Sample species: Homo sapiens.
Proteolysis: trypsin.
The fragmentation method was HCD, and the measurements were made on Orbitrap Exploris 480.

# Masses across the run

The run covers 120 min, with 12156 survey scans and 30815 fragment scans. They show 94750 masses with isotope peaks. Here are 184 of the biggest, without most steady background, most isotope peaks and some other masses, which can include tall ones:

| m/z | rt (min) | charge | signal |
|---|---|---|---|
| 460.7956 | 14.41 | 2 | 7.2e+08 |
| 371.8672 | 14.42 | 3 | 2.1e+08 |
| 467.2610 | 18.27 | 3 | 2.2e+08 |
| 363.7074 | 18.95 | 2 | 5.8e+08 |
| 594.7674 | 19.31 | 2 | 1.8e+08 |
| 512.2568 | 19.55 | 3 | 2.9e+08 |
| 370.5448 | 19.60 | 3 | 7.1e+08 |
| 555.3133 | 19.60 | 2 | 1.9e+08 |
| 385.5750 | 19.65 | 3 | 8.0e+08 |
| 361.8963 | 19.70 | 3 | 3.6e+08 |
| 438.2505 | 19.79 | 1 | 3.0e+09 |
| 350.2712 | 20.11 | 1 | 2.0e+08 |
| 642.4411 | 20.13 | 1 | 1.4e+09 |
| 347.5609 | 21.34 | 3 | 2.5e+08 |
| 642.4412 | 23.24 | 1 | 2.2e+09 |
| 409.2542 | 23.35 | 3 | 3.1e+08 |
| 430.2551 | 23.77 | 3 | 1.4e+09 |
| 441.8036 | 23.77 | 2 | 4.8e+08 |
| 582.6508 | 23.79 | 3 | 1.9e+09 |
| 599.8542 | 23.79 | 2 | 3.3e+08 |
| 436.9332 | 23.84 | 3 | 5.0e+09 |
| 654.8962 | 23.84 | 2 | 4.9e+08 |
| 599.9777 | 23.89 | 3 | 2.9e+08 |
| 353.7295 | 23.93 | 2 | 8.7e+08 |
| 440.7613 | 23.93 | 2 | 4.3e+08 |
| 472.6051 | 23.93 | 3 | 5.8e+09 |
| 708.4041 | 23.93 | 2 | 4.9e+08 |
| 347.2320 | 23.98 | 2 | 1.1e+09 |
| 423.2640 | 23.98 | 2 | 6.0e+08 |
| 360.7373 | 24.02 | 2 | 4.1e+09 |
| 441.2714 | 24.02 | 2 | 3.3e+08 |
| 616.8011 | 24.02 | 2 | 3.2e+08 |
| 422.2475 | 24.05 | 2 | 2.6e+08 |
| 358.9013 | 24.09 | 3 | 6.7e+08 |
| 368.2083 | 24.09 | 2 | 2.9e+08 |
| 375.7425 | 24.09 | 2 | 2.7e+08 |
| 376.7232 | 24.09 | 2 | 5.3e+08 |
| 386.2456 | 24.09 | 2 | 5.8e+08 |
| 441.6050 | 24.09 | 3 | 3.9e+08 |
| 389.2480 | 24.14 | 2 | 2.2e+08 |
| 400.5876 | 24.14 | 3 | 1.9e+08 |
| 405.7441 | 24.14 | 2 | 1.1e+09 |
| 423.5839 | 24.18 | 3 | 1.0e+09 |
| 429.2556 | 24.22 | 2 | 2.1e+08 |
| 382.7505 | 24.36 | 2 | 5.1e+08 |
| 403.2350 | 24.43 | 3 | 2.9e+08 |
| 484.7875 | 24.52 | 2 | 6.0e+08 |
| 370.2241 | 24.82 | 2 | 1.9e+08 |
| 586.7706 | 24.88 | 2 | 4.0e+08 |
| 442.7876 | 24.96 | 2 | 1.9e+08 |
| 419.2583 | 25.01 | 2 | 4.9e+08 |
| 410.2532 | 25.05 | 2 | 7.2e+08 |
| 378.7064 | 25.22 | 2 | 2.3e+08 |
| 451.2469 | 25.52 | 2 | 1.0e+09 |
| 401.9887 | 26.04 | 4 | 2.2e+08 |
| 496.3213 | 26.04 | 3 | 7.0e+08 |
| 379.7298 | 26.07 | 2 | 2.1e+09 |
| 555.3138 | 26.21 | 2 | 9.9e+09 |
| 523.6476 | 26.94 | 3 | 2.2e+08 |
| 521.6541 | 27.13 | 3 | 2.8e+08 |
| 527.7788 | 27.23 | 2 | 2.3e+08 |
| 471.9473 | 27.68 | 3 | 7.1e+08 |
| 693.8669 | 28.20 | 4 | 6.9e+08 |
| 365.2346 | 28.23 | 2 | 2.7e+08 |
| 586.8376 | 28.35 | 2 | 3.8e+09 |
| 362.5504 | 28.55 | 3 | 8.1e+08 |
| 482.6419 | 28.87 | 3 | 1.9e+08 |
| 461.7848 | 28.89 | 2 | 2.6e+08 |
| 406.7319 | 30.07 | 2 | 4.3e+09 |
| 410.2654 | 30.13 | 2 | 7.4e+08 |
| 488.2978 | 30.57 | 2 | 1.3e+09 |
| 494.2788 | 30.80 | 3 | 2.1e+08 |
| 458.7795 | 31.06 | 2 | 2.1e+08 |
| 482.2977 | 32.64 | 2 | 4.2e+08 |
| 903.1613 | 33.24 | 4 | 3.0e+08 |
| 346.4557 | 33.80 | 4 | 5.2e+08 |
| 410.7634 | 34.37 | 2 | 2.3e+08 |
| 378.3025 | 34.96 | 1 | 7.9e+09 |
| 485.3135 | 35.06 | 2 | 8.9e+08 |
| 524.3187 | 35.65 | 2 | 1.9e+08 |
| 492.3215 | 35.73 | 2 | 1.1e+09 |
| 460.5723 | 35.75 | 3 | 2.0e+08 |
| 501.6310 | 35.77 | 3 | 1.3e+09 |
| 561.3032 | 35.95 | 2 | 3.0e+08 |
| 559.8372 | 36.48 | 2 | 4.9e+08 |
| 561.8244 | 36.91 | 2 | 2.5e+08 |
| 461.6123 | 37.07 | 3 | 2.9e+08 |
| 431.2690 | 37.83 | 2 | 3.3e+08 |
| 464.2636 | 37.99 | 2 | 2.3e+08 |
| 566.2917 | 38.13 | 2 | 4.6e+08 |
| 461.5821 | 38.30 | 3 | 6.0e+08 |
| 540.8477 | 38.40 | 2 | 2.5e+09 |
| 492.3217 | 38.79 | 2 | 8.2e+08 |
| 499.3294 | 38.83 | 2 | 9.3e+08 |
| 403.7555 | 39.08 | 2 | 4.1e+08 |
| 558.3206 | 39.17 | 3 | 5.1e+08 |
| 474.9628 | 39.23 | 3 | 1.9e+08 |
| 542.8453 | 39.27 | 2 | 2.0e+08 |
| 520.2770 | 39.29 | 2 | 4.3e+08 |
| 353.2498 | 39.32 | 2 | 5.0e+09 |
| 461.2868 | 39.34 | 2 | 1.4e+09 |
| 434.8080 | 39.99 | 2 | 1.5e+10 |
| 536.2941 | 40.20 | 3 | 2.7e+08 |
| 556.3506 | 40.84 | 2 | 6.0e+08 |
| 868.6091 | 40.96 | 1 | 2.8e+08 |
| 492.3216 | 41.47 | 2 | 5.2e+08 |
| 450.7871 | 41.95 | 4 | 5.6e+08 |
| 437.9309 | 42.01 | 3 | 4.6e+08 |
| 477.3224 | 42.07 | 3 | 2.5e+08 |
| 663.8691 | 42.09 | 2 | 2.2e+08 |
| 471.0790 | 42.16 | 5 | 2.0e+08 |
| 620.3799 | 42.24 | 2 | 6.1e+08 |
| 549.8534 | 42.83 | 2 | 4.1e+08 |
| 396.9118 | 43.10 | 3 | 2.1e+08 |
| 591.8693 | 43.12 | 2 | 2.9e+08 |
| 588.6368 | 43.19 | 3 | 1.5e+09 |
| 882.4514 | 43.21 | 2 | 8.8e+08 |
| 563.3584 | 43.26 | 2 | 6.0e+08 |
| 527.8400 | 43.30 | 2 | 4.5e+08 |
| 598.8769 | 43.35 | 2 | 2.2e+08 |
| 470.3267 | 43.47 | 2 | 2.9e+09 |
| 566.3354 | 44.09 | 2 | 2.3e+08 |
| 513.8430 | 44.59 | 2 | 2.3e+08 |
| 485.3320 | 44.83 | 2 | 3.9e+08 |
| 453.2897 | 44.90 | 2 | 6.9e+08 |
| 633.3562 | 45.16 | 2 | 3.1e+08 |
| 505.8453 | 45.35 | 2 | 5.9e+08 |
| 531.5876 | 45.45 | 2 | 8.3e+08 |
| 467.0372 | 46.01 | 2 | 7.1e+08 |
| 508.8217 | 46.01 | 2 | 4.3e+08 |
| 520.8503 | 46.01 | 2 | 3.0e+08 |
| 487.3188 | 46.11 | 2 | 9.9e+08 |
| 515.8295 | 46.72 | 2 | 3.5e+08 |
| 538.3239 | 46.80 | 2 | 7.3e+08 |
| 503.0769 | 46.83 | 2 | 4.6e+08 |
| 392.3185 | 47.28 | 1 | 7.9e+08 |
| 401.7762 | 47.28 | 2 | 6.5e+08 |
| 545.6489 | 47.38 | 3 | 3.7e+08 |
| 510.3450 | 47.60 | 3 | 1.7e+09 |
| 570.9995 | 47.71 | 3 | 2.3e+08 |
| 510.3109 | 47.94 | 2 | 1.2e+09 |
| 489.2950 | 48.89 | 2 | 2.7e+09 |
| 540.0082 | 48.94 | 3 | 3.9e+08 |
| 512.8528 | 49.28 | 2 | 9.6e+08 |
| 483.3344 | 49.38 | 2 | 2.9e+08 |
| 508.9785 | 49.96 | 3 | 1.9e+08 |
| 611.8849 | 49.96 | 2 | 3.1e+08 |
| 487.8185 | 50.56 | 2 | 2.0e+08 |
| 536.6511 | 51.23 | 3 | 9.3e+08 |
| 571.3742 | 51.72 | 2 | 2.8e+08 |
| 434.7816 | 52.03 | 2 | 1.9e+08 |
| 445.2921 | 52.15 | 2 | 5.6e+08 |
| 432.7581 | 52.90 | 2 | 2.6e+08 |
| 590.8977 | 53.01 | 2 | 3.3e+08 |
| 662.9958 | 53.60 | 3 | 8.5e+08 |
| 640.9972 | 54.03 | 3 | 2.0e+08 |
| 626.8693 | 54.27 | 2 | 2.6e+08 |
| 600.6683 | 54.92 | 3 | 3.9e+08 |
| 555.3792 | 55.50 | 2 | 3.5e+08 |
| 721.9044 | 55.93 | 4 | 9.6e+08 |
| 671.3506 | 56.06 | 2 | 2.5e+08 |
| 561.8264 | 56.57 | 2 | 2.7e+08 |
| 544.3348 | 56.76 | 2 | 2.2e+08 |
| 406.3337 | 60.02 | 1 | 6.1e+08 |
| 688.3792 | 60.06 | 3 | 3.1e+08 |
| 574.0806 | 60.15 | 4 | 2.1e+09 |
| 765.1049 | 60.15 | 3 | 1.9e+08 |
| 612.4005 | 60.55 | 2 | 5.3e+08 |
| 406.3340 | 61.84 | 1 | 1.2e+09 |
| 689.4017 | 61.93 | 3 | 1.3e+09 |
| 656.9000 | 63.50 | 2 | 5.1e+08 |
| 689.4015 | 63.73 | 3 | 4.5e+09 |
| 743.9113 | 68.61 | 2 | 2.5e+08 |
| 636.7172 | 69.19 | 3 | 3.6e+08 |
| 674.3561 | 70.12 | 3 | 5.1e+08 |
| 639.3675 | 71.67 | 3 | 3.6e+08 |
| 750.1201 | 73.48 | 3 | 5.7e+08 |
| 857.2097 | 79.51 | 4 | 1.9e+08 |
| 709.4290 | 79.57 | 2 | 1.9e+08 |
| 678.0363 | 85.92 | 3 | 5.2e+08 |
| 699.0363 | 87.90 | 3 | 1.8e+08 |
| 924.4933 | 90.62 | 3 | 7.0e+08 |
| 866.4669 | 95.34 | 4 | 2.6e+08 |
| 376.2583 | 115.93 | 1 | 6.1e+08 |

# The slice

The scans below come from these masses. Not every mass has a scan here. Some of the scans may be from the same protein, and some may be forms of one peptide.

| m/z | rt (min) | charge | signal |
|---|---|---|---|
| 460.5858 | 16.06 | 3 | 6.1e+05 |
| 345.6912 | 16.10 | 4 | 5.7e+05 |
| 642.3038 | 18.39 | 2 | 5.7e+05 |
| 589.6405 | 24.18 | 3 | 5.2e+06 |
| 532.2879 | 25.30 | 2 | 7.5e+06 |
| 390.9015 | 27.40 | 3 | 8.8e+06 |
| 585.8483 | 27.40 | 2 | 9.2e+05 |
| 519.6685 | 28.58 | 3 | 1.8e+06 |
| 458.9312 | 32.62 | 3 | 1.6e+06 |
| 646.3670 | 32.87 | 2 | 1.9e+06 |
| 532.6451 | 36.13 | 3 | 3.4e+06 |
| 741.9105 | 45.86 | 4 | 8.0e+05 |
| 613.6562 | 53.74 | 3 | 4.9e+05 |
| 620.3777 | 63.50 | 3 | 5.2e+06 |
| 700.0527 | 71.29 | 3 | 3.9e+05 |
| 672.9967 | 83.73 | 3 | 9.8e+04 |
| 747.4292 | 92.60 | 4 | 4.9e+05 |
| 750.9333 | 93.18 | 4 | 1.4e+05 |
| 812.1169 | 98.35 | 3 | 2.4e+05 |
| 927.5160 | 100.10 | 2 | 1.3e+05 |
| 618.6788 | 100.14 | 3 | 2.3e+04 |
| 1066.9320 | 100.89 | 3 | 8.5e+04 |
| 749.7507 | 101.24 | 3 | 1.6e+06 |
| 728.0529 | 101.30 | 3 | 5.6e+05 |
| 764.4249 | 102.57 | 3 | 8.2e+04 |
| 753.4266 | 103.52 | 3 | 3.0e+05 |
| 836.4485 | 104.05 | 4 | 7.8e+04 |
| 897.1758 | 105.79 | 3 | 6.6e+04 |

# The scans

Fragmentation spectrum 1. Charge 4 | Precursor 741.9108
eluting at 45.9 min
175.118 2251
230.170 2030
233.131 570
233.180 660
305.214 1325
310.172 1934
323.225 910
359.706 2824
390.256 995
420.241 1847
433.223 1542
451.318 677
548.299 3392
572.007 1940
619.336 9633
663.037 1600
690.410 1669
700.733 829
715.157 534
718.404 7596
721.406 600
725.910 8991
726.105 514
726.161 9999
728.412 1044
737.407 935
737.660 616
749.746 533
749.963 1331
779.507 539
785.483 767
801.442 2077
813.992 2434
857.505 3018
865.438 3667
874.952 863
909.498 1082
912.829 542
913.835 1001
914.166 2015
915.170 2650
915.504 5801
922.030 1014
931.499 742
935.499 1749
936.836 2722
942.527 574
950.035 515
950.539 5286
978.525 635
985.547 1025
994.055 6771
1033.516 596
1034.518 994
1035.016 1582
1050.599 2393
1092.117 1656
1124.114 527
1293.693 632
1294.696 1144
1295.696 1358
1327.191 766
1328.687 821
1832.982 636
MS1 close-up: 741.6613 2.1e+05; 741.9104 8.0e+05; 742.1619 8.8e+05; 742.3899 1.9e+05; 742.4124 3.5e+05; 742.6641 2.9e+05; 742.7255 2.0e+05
What each peak is: 726.16 (parent-CH4SO^4 13C), 619.34 (b3), 725.91 (parent-CH4SO^4), 718.40 (b4), 994.06 (y14^2), 950.54 (y13^2), 865.44 (b5), 548.30 (b2), 857.51 (y11^2), 813.99 (y10^2), 1050.60 (y15^2), 175.12 (y1), 801.44 (b5-CH4SO), 572.01 (y11^3), 420.24 (b1), 690.41 (a4), 1092.12 (y16-CH4SO^2), 663.04 (y14^3), 749.96 (y8^2), 305.21 (whole tag), 985.55 (y14-NH3^2), 922.03 (y12^2), 390.26 (y4^2), 737.41 (parent-H2O^4), 700.73 (y15^3), 785.48 (y9^2), 978.53 (b6), 737.66 (parent-NH3^4), 779.51 (y4), 749.75 (y16^3), 1124.11 (y16^2)
Top hit: [+304.2071]-DQAVM[+15.9949]ISGESGAGK[+304.2071]TEATK[+304.2071]R [99%]

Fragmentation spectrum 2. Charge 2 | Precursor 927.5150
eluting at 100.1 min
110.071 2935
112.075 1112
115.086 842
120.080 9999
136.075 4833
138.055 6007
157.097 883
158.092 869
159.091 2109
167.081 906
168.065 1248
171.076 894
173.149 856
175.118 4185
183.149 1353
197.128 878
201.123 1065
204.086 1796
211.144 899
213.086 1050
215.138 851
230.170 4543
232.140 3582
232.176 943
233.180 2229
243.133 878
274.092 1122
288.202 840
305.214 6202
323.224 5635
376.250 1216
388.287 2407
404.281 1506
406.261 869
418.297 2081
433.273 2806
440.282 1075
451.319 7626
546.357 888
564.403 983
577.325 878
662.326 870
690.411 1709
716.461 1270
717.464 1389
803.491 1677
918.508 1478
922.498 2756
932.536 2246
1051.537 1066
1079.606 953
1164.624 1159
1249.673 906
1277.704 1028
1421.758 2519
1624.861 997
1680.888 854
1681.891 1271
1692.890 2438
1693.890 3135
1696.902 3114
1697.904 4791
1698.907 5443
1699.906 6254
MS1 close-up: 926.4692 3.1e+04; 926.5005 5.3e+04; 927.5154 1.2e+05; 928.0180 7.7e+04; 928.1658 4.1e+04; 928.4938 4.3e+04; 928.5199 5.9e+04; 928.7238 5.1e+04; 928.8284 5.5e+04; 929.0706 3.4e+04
What each peak is: 120.08 (imm F), 305.21 (whole tag), 175.12 (y1), 232.14 (y2), 433.27 (b1), 922.50 (y8), 1421.76 (y13), 932.54 (b6), 690.41 (b4), 803.49 (b5), 918.51 (parent-H2O^2), 1164.62 (y10), 1051.54 (y9), 1277.70 (y11), 1079.61 (b7), 1249.67 (b9-H2O), 577.33 (b3), 158.09 (y1-NH3)
Top hit: [+304.2071]-QGSLIEFSTILEGR [99%]

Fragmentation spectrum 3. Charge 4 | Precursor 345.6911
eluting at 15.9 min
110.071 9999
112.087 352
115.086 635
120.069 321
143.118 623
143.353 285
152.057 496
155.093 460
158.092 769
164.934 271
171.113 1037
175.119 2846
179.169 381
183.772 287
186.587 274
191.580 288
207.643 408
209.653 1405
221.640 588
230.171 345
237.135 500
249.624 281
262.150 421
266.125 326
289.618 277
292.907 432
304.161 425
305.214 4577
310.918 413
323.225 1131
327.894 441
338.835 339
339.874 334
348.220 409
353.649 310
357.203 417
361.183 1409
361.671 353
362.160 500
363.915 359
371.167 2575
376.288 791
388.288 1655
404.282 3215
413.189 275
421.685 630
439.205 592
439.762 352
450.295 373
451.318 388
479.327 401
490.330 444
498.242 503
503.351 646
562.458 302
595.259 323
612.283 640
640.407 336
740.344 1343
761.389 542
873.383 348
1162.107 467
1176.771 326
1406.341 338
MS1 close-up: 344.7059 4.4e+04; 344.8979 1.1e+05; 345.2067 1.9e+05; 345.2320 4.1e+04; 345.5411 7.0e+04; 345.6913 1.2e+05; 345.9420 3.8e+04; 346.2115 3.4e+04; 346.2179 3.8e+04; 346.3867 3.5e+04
What each peak is: 110.07 (imm H), 305.21 (whole tag), 404.28 (b1), 175.12 (y1), 361.18 (y3), 740.34 (y6), 376.29 (a1), 158.09 (y1-NH3), 503.35 (b2), 612.28 (y5), 439.21 (y7^2), 498.24 (y4), 237.14 (int(VH)), 362.16 (y6-NH3^2), 304.16 (y2), 361.67 (y6-H2O^2), 112.09 (imm R-NH3), 640.41 (b3), 266.13 (int(HQ)), 595.26 (y5-NH3), 249.62 (y4^2)
Top hit: [+304.2071]-VVHQNHGER [99%]

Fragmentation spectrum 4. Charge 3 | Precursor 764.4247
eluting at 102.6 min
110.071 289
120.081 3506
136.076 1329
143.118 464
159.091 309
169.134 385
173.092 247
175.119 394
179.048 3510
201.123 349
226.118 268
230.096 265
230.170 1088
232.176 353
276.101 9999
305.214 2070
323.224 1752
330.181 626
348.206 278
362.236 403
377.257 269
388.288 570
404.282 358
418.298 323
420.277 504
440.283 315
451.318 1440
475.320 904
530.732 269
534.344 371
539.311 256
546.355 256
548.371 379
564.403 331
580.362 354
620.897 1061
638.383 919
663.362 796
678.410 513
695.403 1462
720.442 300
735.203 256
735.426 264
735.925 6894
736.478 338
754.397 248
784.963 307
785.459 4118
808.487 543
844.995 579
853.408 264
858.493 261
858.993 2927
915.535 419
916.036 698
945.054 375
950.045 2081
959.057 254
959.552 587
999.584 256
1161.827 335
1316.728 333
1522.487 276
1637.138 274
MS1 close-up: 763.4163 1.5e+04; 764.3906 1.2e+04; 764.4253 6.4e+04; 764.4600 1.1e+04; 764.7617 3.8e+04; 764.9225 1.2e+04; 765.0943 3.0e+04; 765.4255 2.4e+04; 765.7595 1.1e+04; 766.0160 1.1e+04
What each peak is: 276.10 (y2), 735.93 (b8^2), 785.46 (b9^2), 179.05 (y1), 120.08 (imm F), 858.99 (b10^2), 950.05 (b12-H2O^2), 305.21 (whole tag), 695.40 (b4), 136.08 (imm Y), 620.90 (b6^2), 638.38 (b3), 475.32 (b2), 663.36 (int(K[+304.2071]DD)), 916.04 (b11^2 13C), 808.49 (b5), 678.41 (b7^2), 915.54 (b11^2), 362.24 (b1), 201.12 (int(LS)), 999.58 (b13-H2O^2), 959.06 (b12^2)
Top hit: [+304.2071]-GLYGIK[+304.2071]DDVFLSVPC[+57.0215] [99%]

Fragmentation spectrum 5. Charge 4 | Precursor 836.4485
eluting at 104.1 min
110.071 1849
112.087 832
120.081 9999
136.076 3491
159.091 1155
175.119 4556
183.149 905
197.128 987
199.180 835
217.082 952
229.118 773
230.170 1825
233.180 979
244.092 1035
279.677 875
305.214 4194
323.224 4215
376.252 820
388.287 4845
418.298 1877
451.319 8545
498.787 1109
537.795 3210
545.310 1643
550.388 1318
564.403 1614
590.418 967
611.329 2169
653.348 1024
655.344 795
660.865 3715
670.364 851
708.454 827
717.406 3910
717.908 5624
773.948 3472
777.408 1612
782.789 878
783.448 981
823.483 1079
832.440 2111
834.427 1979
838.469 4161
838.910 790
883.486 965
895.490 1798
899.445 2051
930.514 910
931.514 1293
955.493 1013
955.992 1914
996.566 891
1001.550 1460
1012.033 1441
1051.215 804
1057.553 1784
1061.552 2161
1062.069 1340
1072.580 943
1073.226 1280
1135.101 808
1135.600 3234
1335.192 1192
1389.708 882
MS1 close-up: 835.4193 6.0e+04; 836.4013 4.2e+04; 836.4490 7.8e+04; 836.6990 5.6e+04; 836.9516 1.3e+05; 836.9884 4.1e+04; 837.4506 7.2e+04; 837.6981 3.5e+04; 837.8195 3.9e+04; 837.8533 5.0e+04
What each peak is: 120.08 (imm F), 717.91 (b10^2 13C), 175.12 (y1), 305.21 (whole tag), 838.47 (b12^2), 717.41 (b10^2), 660.87 (b9^2), 773.95 (b11^2), 537.80 (b7^2), 611.33 (b8^2), 834.43 (y14^2), 955.99 (y16^2 13C), 895.49 (b13^2), 1057.55 (b7-NH3), 545.31 (y9^2), 777.41 (y13^2), 1001.55 (y8-NH3), 1012.03 (y17^2), 244.09 (int(QD)), 653.35 (y11^2), 955.49 (y16^2), 783.45 (y6-NH3), 217.08 (int(SE)), 1072.58 (y9-NH3), 930.51 (y7-NH3), 1389.71 (y12-NH3), 279.68 (y4^2), 670.36 (y5-NH3), 112.09 (imm R-NH3), 1135.10 (y19^2)
Top hit: [+304.2071]-DRVGVQDFVLLENFTSEAAFIENLRR [90%]

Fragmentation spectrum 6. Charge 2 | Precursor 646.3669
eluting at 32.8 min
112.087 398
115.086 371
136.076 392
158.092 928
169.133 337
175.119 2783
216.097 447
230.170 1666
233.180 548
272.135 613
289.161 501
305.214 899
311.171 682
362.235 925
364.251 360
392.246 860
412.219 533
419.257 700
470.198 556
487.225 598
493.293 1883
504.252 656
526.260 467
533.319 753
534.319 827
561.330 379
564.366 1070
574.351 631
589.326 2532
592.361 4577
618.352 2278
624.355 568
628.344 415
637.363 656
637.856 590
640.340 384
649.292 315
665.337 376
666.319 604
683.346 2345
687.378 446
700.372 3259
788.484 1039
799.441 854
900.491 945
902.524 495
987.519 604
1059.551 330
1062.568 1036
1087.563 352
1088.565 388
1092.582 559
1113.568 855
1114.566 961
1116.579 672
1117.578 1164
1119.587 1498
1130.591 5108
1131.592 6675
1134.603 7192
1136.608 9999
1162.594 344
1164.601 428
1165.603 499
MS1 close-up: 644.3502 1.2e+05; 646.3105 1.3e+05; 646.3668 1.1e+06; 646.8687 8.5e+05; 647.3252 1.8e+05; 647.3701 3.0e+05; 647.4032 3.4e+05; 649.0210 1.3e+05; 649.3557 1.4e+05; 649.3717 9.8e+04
What each peak is: 592.36 (b3), 700.37 (y6), 175.12 (y1), 683.35 (y6-NH3), 493.29 (b2), 564.37 (a3), 788.48 (b5), 900.49 (y8), 158.09 (y1-NH3), 305.21 (whole tag), 392.25 (b1), 799.44 (y7), 311.17 (int(PVN)), 637.36 (parent-H2O^2), 504.25 (y4), 574.35 (b3-H2O), 272.14 (y2-NH3), 487.23 (y4-NH3), 637.86 (parent-NH3^2), 412.22 (int(PVNT)), 289.16 (y2), 902.52 (b6), 526.26 (int(PVNTN)), 112.09 (imm R-NH3), 364.25 (a1)
Top hit: [+304.2071]-STVPVNTNR [99%]

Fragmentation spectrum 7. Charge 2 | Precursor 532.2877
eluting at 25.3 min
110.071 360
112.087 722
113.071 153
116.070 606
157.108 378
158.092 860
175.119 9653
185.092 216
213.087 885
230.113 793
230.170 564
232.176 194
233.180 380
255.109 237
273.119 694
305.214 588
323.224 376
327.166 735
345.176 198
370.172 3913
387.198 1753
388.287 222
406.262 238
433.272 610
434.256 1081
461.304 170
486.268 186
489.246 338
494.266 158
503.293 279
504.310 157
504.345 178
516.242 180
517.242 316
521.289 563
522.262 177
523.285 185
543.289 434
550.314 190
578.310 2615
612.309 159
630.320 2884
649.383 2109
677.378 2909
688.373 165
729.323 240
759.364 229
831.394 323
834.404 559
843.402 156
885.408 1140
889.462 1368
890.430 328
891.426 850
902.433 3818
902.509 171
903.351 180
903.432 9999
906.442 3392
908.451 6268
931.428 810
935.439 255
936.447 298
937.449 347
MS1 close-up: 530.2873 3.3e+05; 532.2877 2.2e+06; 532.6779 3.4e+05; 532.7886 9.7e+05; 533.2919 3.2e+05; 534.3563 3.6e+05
What each peak is: 175.12 (y1), 370.17 (y3-NH3), 677.38 (b4), 630.32 (y6), 578.31 (b3), 649.38 (a4), 387.20 (y3), 889.46 (b6), 434.26 (b1), 213.09 (int(PD)), 158.09 (y1-NH3), 112.09 (imm R-NH3), 273.12 (y2-NH3), 305.21 (whole tag), 521.29 (b2), 543.29 (y5), 157.11 (y1-H2O), 406.26 (a1), 185.09 (int(PD-CO)), 550.31 (a3), 486.27 (y4), 523.29 (parent-H2O^2), 612.31 (y6-H2O)
Top hit: [+304.2071]-ESGVPDR [99%]

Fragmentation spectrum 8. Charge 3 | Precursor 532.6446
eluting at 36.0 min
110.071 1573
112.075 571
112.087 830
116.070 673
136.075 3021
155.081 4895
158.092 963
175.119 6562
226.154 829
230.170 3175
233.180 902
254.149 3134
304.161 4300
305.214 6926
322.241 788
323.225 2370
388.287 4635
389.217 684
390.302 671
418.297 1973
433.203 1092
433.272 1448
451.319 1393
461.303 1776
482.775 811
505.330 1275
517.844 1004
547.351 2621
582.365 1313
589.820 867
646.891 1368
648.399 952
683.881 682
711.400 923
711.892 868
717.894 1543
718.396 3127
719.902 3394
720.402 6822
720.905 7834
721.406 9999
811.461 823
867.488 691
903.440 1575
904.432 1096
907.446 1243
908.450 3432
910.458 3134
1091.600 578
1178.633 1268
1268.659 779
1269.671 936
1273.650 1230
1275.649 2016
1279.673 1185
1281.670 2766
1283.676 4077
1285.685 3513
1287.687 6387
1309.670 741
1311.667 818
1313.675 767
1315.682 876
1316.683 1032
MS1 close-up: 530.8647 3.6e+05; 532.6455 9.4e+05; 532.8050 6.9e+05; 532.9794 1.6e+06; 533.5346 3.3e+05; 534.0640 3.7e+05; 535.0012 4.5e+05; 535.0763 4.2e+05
What each peak is: 305.21 (whole tag), 175.12 (y1), 304.16 (y2), 418.30 (b1), 646.89 (b6^2), 582.37 (b5^2), 505.33 (b2), 1178.63 (y7), 433.20 (y3), 517.84 (b4^2), 158.09 (y1-NH3), 589.82 (y7^2), 112.09 (imm R-NH3), 390.30 (a1), 1091.60 (y6)
Top hit: [+304.2071]-ISPK[+304.2071]EEER [99%]

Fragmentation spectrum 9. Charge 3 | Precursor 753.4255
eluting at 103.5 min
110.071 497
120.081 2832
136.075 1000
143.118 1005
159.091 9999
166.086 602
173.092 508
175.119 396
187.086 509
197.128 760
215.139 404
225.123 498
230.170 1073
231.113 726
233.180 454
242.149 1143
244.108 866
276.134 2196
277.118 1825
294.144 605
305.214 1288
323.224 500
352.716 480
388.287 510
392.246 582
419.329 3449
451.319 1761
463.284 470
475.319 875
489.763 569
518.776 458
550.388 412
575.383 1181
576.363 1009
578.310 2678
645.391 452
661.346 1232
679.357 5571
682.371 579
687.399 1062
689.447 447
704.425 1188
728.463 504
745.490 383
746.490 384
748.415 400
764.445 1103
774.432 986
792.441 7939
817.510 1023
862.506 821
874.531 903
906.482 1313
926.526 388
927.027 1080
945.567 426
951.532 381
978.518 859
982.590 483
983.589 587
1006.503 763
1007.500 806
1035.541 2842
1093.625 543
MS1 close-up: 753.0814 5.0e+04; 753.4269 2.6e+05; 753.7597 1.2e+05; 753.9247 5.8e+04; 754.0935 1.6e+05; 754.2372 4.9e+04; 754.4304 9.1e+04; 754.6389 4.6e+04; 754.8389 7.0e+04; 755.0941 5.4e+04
What each peak is: 159.09 (imm W), 792.44 (b5), 679.36 (b4), 1035.54 (b7), 120.08 (imm F), 578.31 (b3), 276.13 (y2-H2O), 277.12 (y2-NH3), 305.21 (whole tag), 661.35 (b4-H2O), 704.43 (int(QK[+304.2071]E[+14.0157])), 242.15 (int(IQ)), 764.45 (a5), 817.51 (int(IQK[+304.2071]E[+14.0157])), 576.36 (int(K[+304.2071]E[+14.0157])), 774.43 (b5-H2O), 244.11 (int(WG)), 978.52 (b6), 197.13 (int(TL-H2O)), 294.14 (y2), 166.09 (y1), 983.59 (y5 13C), 392.25 (b1), 1093.63 (y6-NH3), 982.59 (y5), 463.28 (b2), 689.45 (int(K[+304.2071]E[+14.0157]L)), 215.14 (int(TL)), 926.53 (b11^2)
Top hit: [+304.2071]-SADTLWGIQK[+304.2071]E[+14.0157]LQF [90%]

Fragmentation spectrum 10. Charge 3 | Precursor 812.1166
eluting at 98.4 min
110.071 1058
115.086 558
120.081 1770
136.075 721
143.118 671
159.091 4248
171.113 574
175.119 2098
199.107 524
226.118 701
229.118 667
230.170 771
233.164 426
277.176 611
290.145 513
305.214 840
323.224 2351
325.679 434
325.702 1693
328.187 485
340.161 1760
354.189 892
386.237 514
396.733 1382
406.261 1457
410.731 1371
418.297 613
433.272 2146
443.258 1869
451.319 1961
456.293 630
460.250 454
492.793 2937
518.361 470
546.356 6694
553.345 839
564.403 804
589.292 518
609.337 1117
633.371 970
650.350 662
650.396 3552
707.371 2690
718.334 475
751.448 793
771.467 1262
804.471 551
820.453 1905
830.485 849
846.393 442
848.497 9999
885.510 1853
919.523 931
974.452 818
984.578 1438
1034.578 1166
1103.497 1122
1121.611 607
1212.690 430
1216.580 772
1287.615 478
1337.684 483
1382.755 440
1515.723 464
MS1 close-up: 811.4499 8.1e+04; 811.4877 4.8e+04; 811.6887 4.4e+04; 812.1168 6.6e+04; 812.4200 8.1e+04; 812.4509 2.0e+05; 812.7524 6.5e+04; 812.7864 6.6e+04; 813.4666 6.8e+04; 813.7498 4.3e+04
What each peak is: 848.50 (y8), 546.36 (b2), 159.09 (imm W), 650.40 (y6), 433.27 (b1), 175.12 (y1), 885.51 (b5), 340.16 (int(PQN)), 325.70 (y6^2), 984.58 (b6), 771.47 (b4), 1034.58 (y9), 633.37 (y6-NH3), 830.49 (y8-H2O), 305.21 (whole tag), 553.35 (y5), 751.45 (y7), 226.12 (int(PQ)), 229.12 (int(LD)), 456.29 (y4), 277.18 (y5^2), 1121.61 (y10), 171.11 (int(PT-CO)), 199.11 (int(PT)), 328.19 (int(VLD)), 1337.68 (y12), 518.36 (a2), 1382.76 (b10-H2O), 1212.69 (b8)
Top hit: [+304.2071]-QLPQNVLDTSWPTPPPALR [99%]

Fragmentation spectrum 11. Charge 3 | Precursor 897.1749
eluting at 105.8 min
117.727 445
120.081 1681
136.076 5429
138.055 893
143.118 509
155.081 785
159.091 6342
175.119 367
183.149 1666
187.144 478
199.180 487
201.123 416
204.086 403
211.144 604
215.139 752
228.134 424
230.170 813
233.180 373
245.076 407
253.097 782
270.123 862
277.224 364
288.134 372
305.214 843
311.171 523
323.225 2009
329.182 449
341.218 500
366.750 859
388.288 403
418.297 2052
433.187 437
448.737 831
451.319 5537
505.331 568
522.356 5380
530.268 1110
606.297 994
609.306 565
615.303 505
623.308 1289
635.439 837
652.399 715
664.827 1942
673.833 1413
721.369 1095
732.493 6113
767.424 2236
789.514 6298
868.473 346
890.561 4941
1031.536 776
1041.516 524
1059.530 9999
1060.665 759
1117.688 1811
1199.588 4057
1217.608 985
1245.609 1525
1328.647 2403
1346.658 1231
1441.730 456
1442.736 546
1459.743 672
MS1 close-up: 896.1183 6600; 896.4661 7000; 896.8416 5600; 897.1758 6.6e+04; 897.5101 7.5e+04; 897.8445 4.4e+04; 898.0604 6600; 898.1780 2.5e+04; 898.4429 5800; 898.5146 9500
What each peak is: 1059.53 (b6), 159.09 (imm W), 789.51 (y5), 732.49 (y4), 451.32 (y1), 136.08 (imm Y), 522.36 (y2), 890.56 (y6), 1328.65 (b8-H2O), 767.42 (b4), 418.30 (b1), 1117.69 (y9), 120.08 (imm F), 183.15 (int(PI-CO)), 1245.61 (b7), 1346.66 (b8), 1217.61 (a7), 270.12 (int(WT-H2O)), 366.75 (y4^2), 305.21 (whole tag), 635.44 (y3), 155.08 (int(GP)), 1031.54 (a6), 1060.67 (y8), 215.14 (int(TL)), 652.40 (b3), 1459.74 (b9), 211.14 (int(PI)), 505.33 (b2), 1442.74 (b9-H2O 13C), 1041.52 (b6-H2O), 341.22 (int(LIGG)), 187.14 (int(TL-CO)), 1441.73 (b9-H2O), 329.18 (int(GGIT)), 228.13 (int(IGG)), 245.08 (int(DE)), 288.13 (int(WT))
Top hit: [+304.2071]-ISFDEYWTLIGGITGPIAK[+304.2071] [99%]

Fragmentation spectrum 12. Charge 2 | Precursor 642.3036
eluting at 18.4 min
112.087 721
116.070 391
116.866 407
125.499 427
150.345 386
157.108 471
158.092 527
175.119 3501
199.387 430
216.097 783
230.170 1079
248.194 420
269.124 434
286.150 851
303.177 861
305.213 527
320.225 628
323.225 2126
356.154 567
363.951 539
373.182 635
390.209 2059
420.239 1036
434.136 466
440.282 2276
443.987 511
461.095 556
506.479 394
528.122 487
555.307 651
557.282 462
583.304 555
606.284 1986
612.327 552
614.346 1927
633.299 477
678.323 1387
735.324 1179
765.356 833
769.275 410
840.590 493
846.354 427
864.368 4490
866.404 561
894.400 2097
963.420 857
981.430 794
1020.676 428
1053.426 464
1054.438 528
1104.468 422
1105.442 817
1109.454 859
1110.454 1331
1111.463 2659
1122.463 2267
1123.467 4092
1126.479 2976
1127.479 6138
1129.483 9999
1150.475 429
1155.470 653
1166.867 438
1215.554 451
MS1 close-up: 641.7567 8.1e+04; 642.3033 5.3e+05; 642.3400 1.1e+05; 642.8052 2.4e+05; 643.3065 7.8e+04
What each peak is: 864.37 (y7), 175.12 (y1), 894.40 (b5), 390.21 (y3), 606.28 (y5), 678.32 (b3), 735.32 (y6), 420.24 (b1), 303.18 (y2), 963.42 (b6-H2O), 286.15 (y2-NH3), 765.36 (b4), 981.43 (b6), 112.09 (imm R-NH3), 373.18 (y3-NH3), 866.40 (a5), 158.09 (y1-NH3), 305.21 (whole tag), 633.30 (parent-H2O^2), 157.11 (y1-H2O), 846.35 (y7-H2O)
Top hit: [+304.2071]-DEESESQR [99%]

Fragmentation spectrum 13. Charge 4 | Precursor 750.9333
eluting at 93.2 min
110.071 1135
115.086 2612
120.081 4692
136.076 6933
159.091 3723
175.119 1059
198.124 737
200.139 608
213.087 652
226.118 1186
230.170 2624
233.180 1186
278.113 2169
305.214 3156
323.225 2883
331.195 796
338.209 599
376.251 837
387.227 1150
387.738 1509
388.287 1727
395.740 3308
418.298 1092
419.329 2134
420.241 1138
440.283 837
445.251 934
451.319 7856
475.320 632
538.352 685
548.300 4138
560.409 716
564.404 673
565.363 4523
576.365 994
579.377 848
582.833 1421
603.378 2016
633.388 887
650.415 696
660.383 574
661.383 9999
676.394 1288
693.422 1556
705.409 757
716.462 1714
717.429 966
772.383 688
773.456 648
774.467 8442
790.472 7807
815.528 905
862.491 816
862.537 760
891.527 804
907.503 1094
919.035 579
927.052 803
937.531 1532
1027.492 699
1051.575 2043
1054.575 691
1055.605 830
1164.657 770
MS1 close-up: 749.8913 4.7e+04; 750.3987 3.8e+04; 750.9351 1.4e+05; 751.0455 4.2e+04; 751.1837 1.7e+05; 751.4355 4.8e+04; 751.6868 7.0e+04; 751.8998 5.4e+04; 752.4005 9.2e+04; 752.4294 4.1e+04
What each peak is: 661.38 (b3), 774.47 (b4), 451.32 (y1), 790.47 (y4), 136.08 (imm Y), 565.36 (y2), 548.30 (b2), 395.74 (y4^2), 305.21 (whole tag), 278.11 (int(YN)), 1051.58 (b6), 693.42 (y3), 937.53 (b5), 676.39 (y3-NH3), 226.12 (int(PQ)), 387.23 (y4-NH3^2), 420.24 (b1), 576.37 (int(K[+304.2071]E[+14.0157])), 633.39 (a3), 1055.61 (b12^2), 862.49 (y9^2), 891.53 (y5), 927.05 (b10^2), 1164.66 (b7), 705.41 (int(K[+304.2071]E[+14.0157]E)), 198.12 (int(PQ-CO)), 919.04 (y10^2)
Top hit: [+304.2071]-DQLIYNLLK[+304.2071]E[+14.0157]EQTPQNK[+304.2071] [80%]; else [+304.2071]-DQLIYNLLK[+304.2071]EE[+14.0157]QTPQNK[+304.2071] [10%]

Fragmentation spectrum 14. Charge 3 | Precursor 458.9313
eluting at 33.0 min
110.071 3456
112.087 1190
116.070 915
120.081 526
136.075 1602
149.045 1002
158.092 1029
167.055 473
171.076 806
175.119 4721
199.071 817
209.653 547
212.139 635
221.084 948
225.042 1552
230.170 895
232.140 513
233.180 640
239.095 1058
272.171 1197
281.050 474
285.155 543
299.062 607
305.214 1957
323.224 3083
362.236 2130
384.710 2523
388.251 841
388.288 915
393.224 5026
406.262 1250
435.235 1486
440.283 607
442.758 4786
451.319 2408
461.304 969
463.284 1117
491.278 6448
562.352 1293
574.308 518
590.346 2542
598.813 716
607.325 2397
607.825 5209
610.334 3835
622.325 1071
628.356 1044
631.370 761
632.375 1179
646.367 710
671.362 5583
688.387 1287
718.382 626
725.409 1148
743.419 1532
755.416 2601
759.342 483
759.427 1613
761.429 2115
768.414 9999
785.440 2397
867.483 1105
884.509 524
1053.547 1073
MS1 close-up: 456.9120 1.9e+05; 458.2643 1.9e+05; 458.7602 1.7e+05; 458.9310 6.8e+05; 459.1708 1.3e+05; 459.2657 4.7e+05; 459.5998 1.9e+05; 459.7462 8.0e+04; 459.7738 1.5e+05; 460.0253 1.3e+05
What each peak is: 768.41 (y6-NH3), 491.28 (b2), 671.36 (y5-NH3), 393.22 (y6^2), 442.76 (y7^2), 175.12 (y1), 590.35 (b3), 384.71 (y6-NH3^2), 785.44 (y6), 362.24 (b1), 305.21 (whole tag), 136.08 (imm Y), 435.24 (y3), 562.35 (a3), 688.39 (y5), 272.17 (y2), 112.09 (imm R-NH3), 463.28 (a2), 867.48 (y7-NH3), 158.09 (y1-NH3), 884.51 (y7), 574.31 (y4-NH3)
Top hit: [+304.2071]-GEVPPRYPR [99%]

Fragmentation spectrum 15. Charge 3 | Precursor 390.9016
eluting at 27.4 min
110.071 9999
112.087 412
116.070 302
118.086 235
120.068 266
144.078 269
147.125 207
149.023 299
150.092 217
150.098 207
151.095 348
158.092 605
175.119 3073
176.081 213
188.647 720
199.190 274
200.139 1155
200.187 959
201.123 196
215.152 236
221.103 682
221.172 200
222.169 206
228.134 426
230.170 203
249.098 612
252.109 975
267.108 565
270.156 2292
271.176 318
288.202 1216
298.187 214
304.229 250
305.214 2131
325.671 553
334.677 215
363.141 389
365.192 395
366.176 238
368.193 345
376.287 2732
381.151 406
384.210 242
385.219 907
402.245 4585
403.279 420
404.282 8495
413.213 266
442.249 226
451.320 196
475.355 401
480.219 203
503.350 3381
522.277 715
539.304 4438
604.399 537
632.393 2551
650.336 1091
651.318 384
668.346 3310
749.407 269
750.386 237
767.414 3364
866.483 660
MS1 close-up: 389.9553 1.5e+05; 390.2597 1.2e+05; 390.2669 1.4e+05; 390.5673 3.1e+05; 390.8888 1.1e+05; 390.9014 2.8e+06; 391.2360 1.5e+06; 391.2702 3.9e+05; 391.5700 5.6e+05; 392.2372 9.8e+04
What each peak is: 110.07 (imm H), 404.28 (b1), 402.25 (y3), 539.30 (y4), 503.35 (b2), 767.41 (y6), 668.35 (y5), 175.12 (y1), 376.29 (a1), 632.39 (b3), 270.16 (y4^2), 305.21 (whole tag), 288.20 (y2), 200.14 (int(NI-CO)), 650.34 (y5-H2O), 252.11 (int(HN)), 522.28 (y4-NH3), 249.10 (int(EH-H2O)), 158.09 (y1-NH3), 267.11 (int(EH)), 325.67 (y5-H2O^2), 604.40 (a3), 228.13 (int(NI)), 112.09 (imm R-NH3), 381.15 (int(EHN)), 475.36 (a2), 365.19 (int(HNI)), 363.14 (int(EHN-H2O)), 651.32 (y5-NH3), 271.18 (y2-NH3), 749.41 (y6-H2O), 384.21 (y6^2), 366.18 (int(VEH)), 750.39 (y6-NH3), 442.25 (b5^2), 334.68 (y5^2), 480.22 (int(VEHN))
Top hit: [+304.2071]-VVEHNIR [99%]

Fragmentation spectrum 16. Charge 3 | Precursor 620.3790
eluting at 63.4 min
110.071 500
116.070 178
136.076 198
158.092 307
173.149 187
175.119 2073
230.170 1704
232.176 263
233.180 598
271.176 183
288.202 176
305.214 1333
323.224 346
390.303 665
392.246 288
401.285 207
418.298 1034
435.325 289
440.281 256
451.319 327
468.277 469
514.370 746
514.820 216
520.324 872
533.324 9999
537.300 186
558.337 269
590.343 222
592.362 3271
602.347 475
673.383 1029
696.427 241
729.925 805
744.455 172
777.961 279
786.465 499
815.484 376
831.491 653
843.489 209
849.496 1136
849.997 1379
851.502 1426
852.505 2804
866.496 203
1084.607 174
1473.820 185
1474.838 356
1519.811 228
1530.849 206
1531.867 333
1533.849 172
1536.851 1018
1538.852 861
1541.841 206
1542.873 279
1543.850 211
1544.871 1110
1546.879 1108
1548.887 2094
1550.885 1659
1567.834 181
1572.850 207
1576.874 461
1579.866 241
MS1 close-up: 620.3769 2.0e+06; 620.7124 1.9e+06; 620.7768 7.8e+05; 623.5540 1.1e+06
What each peak is: 175.12 (y1), 305.21 (whole tag), 673.38 (b6^2), 729.93 (b7^2), 514.37 (y4), 831.49 (y7), 786.47 (b8^2), 468.28 (b1), 158.09 (y1-NH3), 558.34 (b4^2), 440.28 (a1), 696.43 (y9^2), 514.82 (b3^2), 401.29 (y3), 136.08 (imm Y), 271.18 (y2-NH3), 288.20 (y2), 744.46 (y6)
Top hit: [+304.2071]-YQK[+304.2071]STELLIR [99%]

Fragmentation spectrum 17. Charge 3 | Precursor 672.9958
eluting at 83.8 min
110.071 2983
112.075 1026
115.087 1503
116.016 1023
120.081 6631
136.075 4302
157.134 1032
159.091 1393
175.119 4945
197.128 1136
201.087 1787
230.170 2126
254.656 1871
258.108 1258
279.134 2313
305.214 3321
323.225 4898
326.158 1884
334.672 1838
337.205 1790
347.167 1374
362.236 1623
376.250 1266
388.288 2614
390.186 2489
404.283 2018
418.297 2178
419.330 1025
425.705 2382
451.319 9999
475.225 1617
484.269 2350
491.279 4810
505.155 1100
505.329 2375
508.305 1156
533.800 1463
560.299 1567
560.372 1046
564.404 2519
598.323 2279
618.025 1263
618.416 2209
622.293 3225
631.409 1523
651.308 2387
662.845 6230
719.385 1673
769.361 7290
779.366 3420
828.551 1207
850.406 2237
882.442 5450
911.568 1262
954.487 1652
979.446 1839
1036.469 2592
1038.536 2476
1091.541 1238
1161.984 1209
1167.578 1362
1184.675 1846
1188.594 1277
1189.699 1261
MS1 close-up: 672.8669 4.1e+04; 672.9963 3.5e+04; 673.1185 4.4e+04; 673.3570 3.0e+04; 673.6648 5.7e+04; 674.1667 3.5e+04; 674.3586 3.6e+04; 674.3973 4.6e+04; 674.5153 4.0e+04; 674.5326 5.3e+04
What each peak is: 769.36 (y6), 120.08 (imm F), 882.44 (y7), 175.12 (y1), 491.28 (b2), 779.37 (b4), 305.21 (whole tag), 622.29 (y5), 1036.47 (b7), 1038.54 (y9), 651.31 (b3), 850.41 (b5), 979.45 (b6), 362.24 (b1), 475.23 (y4), 347.17 (y3), 1167.58 (y10), 258.11 (int(AEG))
Top hit: [+304.2071]-GEC[+57.0215]QAEGVLFFQGDR [99%]

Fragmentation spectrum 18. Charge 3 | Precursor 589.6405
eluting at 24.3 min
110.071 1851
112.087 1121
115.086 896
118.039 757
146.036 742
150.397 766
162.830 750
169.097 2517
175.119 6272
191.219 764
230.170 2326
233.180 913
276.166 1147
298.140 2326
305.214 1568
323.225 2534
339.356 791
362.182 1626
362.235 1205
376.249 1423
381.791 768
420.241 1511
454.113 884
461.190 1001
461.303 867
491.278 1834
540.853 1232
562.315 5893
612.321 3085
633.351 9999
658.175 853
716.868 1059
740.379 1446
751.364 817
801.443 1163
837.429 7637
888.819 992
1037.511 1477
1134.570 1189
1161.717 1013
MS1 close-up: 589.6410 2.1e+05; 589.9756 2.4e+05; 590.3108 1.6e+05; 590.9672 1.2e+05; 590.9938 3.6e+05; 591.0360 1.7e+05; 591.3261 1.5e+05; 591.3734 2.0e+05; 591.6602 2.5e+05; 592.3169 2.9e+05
What each peak is: 633.35 (b4), 837.43 (y7), 175.12 (y1), 562.32 (b3), 612.32 (y5), 169.10 (int(AP)), 298.14 (int(PAE)), 110.07 (imm H), 491.28 (b2), 362.18 (y6-NH3^2), 305.21 (whole tag), 420.24 (b1), 1037.51 (y9), 740.38 (y6), 1134.57 (y10), 801.44 (b6), 276.17 (y2), 112.09 (imm R-NH3)
Top hit: [+304.2071]-DAAAPAEPQAQHTR [99%]

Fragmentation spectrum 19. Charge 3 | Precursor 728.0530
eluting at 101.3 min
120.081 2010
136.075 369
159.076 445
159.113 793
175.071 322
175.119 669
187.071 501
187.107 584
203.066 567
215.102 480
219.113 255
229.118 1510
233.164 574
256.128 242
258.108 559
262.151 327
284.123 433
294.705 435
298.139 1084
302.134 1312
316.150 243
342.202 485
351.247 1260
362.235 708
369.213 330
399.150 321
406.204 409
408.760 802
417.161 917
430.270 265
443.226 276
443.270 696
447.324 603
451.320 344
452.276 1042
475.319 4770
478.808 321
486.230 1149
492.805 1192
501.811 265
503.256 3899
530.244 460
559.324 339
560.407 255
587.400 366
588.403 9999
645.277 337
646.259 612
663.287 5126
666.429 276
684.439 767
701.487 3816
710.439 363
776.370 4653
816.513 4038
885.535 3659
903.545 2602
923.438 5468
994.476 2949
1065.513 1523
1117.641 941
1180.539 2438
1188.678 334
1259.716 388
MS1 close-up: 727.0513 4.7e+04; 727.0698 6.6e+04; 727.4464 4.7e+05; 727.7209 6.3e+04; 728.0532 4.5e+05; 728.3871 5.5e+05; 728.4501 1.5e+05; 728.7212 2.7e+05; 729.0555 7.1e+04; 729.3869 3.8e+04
What each peak is: 588.40 (b3), 923.44 (y8), 663.29 (y6), 475.32 (b2), 776.37 (y7), 816.51 (b5), 503.26 (y5), 701.49 (b4), 885.54 (b6-H2O), 994.48 (y9), 903.55 (b6), 1180.54 (y11), 120.08 (imm F), 1065.51 (y10), 229.12 (int(LD)), 302.13 (int(DSV)), 486.23 (y5-NH3), 298.14 (int(LDS-H2O)), 1117.64 (b8), 417.16 (int(DSVD)), 159.11 (int(SV-CO)), 362.24 (b1), 175.12 (y1), 646.26 (y6-NH3), 447.32 (a2), 187.11 (int(SV)), 203.07 (int(DS)), 258.11 (int(DAA)), 187.07 (int(DA)), 342.20 (int(ILD)), 215.10 (int(VD)), 159.08 (int(DA-CO)), 284.12 (int(DSV-H2O)), 406.20 (y4), 1259.72 (b10), 645.28 (y6-H2O), 1188.68 (b9), 262.15 (y2), 175.07 (int(SS)), 560.41 (a3), 219.11 (int(AF)), 316.15 (int(LDS))
Top hit: [+304.2071]-GIILDSVDAAFIC[+57.0215]PGSSR [99%]

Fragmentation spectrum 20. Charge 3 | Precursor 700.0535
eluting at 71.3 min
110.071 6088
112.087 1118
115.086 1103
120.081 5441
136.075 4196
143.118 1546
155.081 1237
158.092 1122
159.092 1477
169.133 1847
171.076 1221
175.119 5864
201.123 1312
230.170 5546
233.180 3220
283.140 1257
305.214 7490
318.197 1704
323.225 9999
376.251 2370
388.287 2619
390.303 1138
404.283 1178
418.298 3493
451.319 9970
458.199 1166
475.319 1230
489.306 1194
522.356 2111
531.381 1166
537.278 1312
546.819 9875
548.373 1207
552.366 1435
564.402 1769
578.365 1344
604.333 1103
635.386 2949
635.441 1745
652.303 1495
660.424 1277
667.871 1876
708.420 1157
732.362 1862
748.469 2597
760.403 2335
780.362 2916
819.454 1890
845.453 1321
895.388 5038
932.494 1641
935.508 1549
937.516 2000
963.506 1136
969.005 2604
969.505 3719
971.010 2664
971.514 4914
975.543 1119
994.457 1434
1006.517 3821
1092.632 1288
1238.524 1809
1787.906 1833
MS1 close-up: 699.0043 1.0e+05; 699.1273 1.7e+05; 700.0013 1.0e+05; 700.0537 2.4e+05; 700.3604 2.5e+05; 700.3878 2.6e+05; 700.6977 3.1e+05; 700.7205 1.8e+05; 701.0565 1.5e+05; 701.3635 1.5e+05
What each peak is: nothing assigned
Top hit: unassigned

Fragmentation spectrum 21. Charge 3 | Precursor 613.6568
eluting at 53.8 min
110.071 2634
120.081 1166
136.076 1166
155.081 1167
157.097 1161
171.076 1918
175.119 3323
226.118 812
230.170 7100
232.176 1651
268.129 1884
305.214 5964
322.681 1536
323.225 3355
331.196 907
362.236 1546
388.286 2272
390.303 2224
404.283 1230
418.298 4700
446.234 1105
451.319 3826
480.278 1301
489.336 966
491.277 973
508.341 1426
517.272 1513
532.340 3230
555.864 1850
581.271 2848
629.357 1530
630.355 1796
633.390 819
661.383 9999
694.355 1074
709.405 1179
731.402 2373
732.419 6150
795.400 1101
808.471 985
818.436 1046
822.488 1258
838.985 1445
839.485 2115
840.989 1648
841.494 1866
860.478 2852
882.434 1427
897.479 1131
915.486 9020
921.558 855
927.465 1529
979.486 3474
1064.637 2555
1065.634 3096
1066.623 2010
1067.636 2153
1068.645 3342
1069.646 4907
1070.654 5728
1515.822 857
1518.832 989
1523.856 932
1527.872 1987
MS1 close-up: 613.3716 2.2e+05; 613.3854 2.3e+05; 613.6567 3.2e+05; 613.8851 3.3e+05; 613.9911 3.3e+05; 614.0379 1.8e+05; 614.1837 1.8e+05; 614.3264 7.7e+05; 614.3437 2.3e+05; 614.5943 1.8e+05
What each peak is: 661.38 (b3), 915.49 (y9-CH4SO), 732.42 (b4), 305.21 (whole tag), 418.30 (b1), 979.49 (y9), 175.12 (y1), 532.34 (b2), 860.48 (b5), 581.27 (y5), 731.40 (y7-CH4SO), 390.30 (a1), 630.36 (y6-CH4SO), 517.27 (y5-CH4SO), 882.43 (y8), 446.23 (y4-CH4SO), 795.40 (y7), 694.36 (y6), 818.44 (y8-CH4SO), 633.39 (a3)
Top hit: [+304.2071]-LNEAQPSTIATSM[+15.9949]R [99%]

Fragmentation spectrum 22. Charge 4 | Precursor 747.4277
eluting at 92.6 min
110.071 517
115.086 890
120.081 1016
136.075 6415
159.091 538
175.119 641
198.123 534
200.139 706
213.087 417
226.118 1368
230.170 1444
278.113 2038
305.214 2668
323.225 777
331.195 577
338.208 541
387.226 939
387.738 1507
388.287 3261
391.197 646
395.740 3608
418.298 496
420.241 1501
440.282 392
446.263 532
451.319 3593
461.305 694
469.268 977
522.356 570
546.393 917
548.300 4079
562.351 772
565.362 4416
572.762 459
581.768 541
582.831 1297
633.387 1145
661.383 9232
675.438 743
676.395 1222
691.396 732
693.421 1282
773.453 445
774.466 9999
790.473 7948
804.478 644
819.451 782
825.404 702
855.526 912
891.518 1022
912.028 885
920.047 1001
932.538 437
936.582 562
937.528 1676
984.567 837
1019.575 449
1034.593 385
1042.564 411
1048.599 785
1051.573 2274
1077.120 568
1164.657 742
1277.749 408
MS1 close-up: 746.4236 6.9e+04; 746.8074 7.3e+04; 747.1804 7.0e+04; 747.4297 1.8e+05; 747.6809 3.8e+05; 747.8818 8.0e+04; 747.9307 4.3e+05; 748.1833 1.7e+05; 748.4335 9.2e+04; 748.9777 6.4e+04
What each peak is: 774.47 (b4), 661.38 (b3), 790.47 (y4), 136.08 (imm Y), 565.36 (y2), 548.30 (b2), 395.74 (y4^2), 451.32 (y1), 305.21 (whole tag), 1051.57 (b6), 278.11 (int(YN)), 937.53 (b5), 420.24 (b1), 226.12 (int(PQ)), 693.42 (y3), 676.40 (y3-NH3), 633.39 (a3), 891.52 (y5), 920.05 (b10^2), 387.23 (y4-NH3^2), 546.39 (int(LK[+304.2071])), 855.53 (b9^2), 912.03 (y10^2), 984.57 (b11^2), 1048.60 (b12^2), 819.45 (int(K[+304.2071]EEQ)), 562.35 (int(K[+304.2071]E)), 675.44 (int(LK[+304.2071]E)), 1164.66 (b7), 691.40 (int(K[+304.2071]EE)), 391.20 (int(IYN)), 804.48 (int(LK[+304.2071]EE)), 198.12 (int(PQ-CO)), 446.26 (y5^2), 1019.58 (y6), 773.45 (y4-NH3), 1277.75 (b8)
Top hit: [+304.2071]-DQLIYNLLK[+304.2071]EEQTPQNK[+304.2071] [99%]

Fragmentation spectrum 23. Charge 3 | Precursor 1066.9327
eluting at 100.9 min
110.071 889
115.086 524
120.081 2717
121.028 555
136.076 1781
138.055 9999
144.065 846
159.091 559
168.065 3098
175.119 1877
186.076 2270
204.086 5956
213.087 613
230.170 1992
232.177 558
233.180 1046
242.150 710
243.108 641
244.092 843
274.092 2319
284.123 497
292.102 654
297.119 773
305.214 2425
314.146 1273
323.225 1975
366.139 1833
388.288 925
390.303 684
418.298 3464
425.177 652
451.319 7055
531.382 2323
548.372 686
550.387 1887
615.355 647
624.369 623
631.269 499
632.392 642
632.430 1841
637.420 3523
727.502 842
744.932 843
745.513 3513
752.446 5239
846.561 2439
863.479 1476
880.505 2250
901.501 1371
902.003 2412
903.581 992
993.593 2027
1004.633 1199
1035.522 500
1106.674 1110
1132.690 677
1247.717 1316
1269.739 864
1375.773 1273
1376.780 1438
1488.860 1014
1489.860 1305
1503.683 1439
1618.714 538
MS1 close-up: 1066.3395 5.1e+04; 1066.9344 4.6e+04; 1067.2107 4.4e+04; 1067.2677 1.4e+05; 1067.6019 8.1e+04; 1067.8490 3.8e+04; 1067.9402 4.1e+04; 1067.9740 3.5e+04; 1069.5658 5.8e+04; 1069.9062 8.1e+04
What each peak is: 451.32 (y1), 752.45 (y4), 637.42 (y3), 745.51 (b4), 418.30 (b1), 846.56 (b5), 305.21 (whole tag), 531.38 (b2), 880.51 (y5), 993.59 (y6), 550.39 (y2), 632.43 (b3), 136.08 (imm Y), 863.48 (y5-NH3), 1376.78 (b10 13C), 1247.72 (b9), 1489.86 (b11 13C), 314.15 (int(QNA)), 1375.77 (b10), 1004.63 (b7), 1106.67 (y7), 1488.86 (b11), 903.58 (b6), 1269.74 (y8), 244.09 (int(QD)), 727.50 (b4-H2O), 242.15 (int(QI)), 390.30 (a1), 1132.69 (b8), 243.11 (int(QN))
Top hit: [+304.2071]-IITITGTQDQIQNAQYLLQN[+0.9840]SVK[+304.2071] [99%]

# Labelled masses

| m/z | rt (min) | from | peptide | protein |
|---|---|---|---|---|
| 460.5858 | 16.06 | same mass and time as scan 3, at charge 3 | [+304.2071]-VVHQNHGER | MYO1C |
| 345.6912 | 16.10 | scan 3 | [+304.2071]-VVHQNHGER | MYO1C |
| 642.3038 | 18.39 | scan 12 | [+304.2071]-DEESESQR | PPP1R12A (or a close relative) |
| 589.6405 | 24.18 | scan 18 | [+304.2071]-DAAAPAEPQAQHTR | WFS1 |
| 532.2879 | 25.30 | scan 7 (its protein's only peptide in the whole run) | [+304.2071]-ESGVPDR | IGKV4-1 (rests on one peptide) |
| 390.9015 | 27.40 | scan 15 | [+304.2071]-VVEHNIR | PSMD12 |
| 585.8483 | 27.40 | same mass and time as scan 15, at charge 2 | [+304.2071]-VVEHNIR | PSMD12 |
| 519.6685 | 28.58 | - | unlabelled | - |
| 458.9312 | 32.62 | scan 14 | [+304.2071]-GEVPPRYPR | HPX |
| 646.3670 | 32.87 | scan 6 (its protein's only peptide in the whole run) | [+304.2071]-STVPVNTNR | AGRN (rests on one peptide) |
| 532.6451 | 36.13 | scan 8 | [+304.2071]-ISPK[+304.2071]EEER | PPP1R12A |
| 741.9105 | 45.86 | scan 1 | [+304.2071]-DQAVM[+15.9949]ISGESGAGK[+304.2071]TEATK[+304.2071]R | MYO1C |
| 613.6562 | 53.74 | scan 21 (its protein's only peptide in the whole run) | [+304.2071]-LNEAQPSTIATSM[+15.9949]R | EIF6 (rests on one peptide) |
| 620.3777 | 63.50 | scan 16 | [+304.2071]-YQK[+304.2071]STELLIR | H3-3A (or a close relative) |
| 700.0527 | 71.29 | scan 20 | unlabelled | - |
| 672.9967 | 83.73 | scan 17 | [+304.2071]-GEC[+57.0215]QAEGVLFFQGDR | HPX |
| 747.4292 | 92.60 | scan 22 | [+304.2071]-DQLIYNLLK[+304.2071]EEQTPQNK[+304.2071] | LDHA |
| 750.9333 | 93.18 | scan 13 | [+304.2071]-DQLIYNLLK[+304.2071]E[+14.0157]EQTPQNK[+304.2071] (site uncertain) | LDHA |
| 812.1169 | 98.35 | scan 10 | [+304.2071]-QLPQNVLDTSWPTPPPALR | MYO1C |
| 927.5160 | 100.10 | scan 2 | [+304.2071]-QGSLIEFSTILEGR | WFS1 |
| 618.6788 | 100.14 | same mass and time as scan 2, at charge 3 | [+304.2071]-QGSLIEFSTILEGR | WFS1 |
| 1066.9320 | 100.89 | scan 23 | [+304.2071]-IITITGTQDQIQNAQYLLQN[+0.9840]SVK[+304.2071] | HNRNPK |
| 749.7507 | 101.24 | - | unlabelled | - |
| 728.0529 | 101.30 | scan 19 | [+304.2071]-GIILDSVDAAFIC[+57.0215]PGSSR | HPX |
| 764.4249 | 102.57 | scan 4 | [+304.2071]-GLYGIK[+304.2071]DDVFLSVPC[+57.0215] | LDHA |
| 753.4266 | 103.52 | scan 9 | [+304.2071]-SADTLWGIQK[+304.2071]E[+14.0157]LQF | LDHA |
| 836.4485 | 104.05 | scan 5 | [+304.2071]-DRVGVQDFVLLENFTSEAAFIENLRR | MYO1C |
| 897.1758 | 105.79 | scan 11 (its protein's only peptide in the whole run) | [+304.2071]-ISFDEYWTLIGGITGPIAK[+304.2071] | S100A16 (rests on one peptide) |

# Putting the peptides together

- Scans 1, 3, 5 and 10: 4 peptides of Unconventional myosin-Ic (MYO1C, O00159). These scans cover residues 44-69, 133-152, 227-235 and 823-841 of its 1063 residues.
- Scans 2 and 18: 2 peptides of Wolframin (WFS1, O76024). These scans cover residues 56-69 and 819-832 of its 890 residues.
- Scans 4, 9, 13 and 22: 3 peptides of L-lactate dehydrogenase A chain (LDHA, P00338). These scans cover residues 6-22, 279-293 and 319-332 of its 332 residues.
- Scans 8 and 12: 2 peptides of Protein phosphatase 1 regulatory subunit 12A (PPP1R12A, O14974). These scans cover residues 421-428 and 675-682 of its 1030 residues. 1 of the peptides could also come from a close relative.
- Scans 14, 17 and 19: 3 peptides of Hemopexin (HPX, P02790). These scans cover residues 152-166, 214-222 and 354-371 of its 462 residues.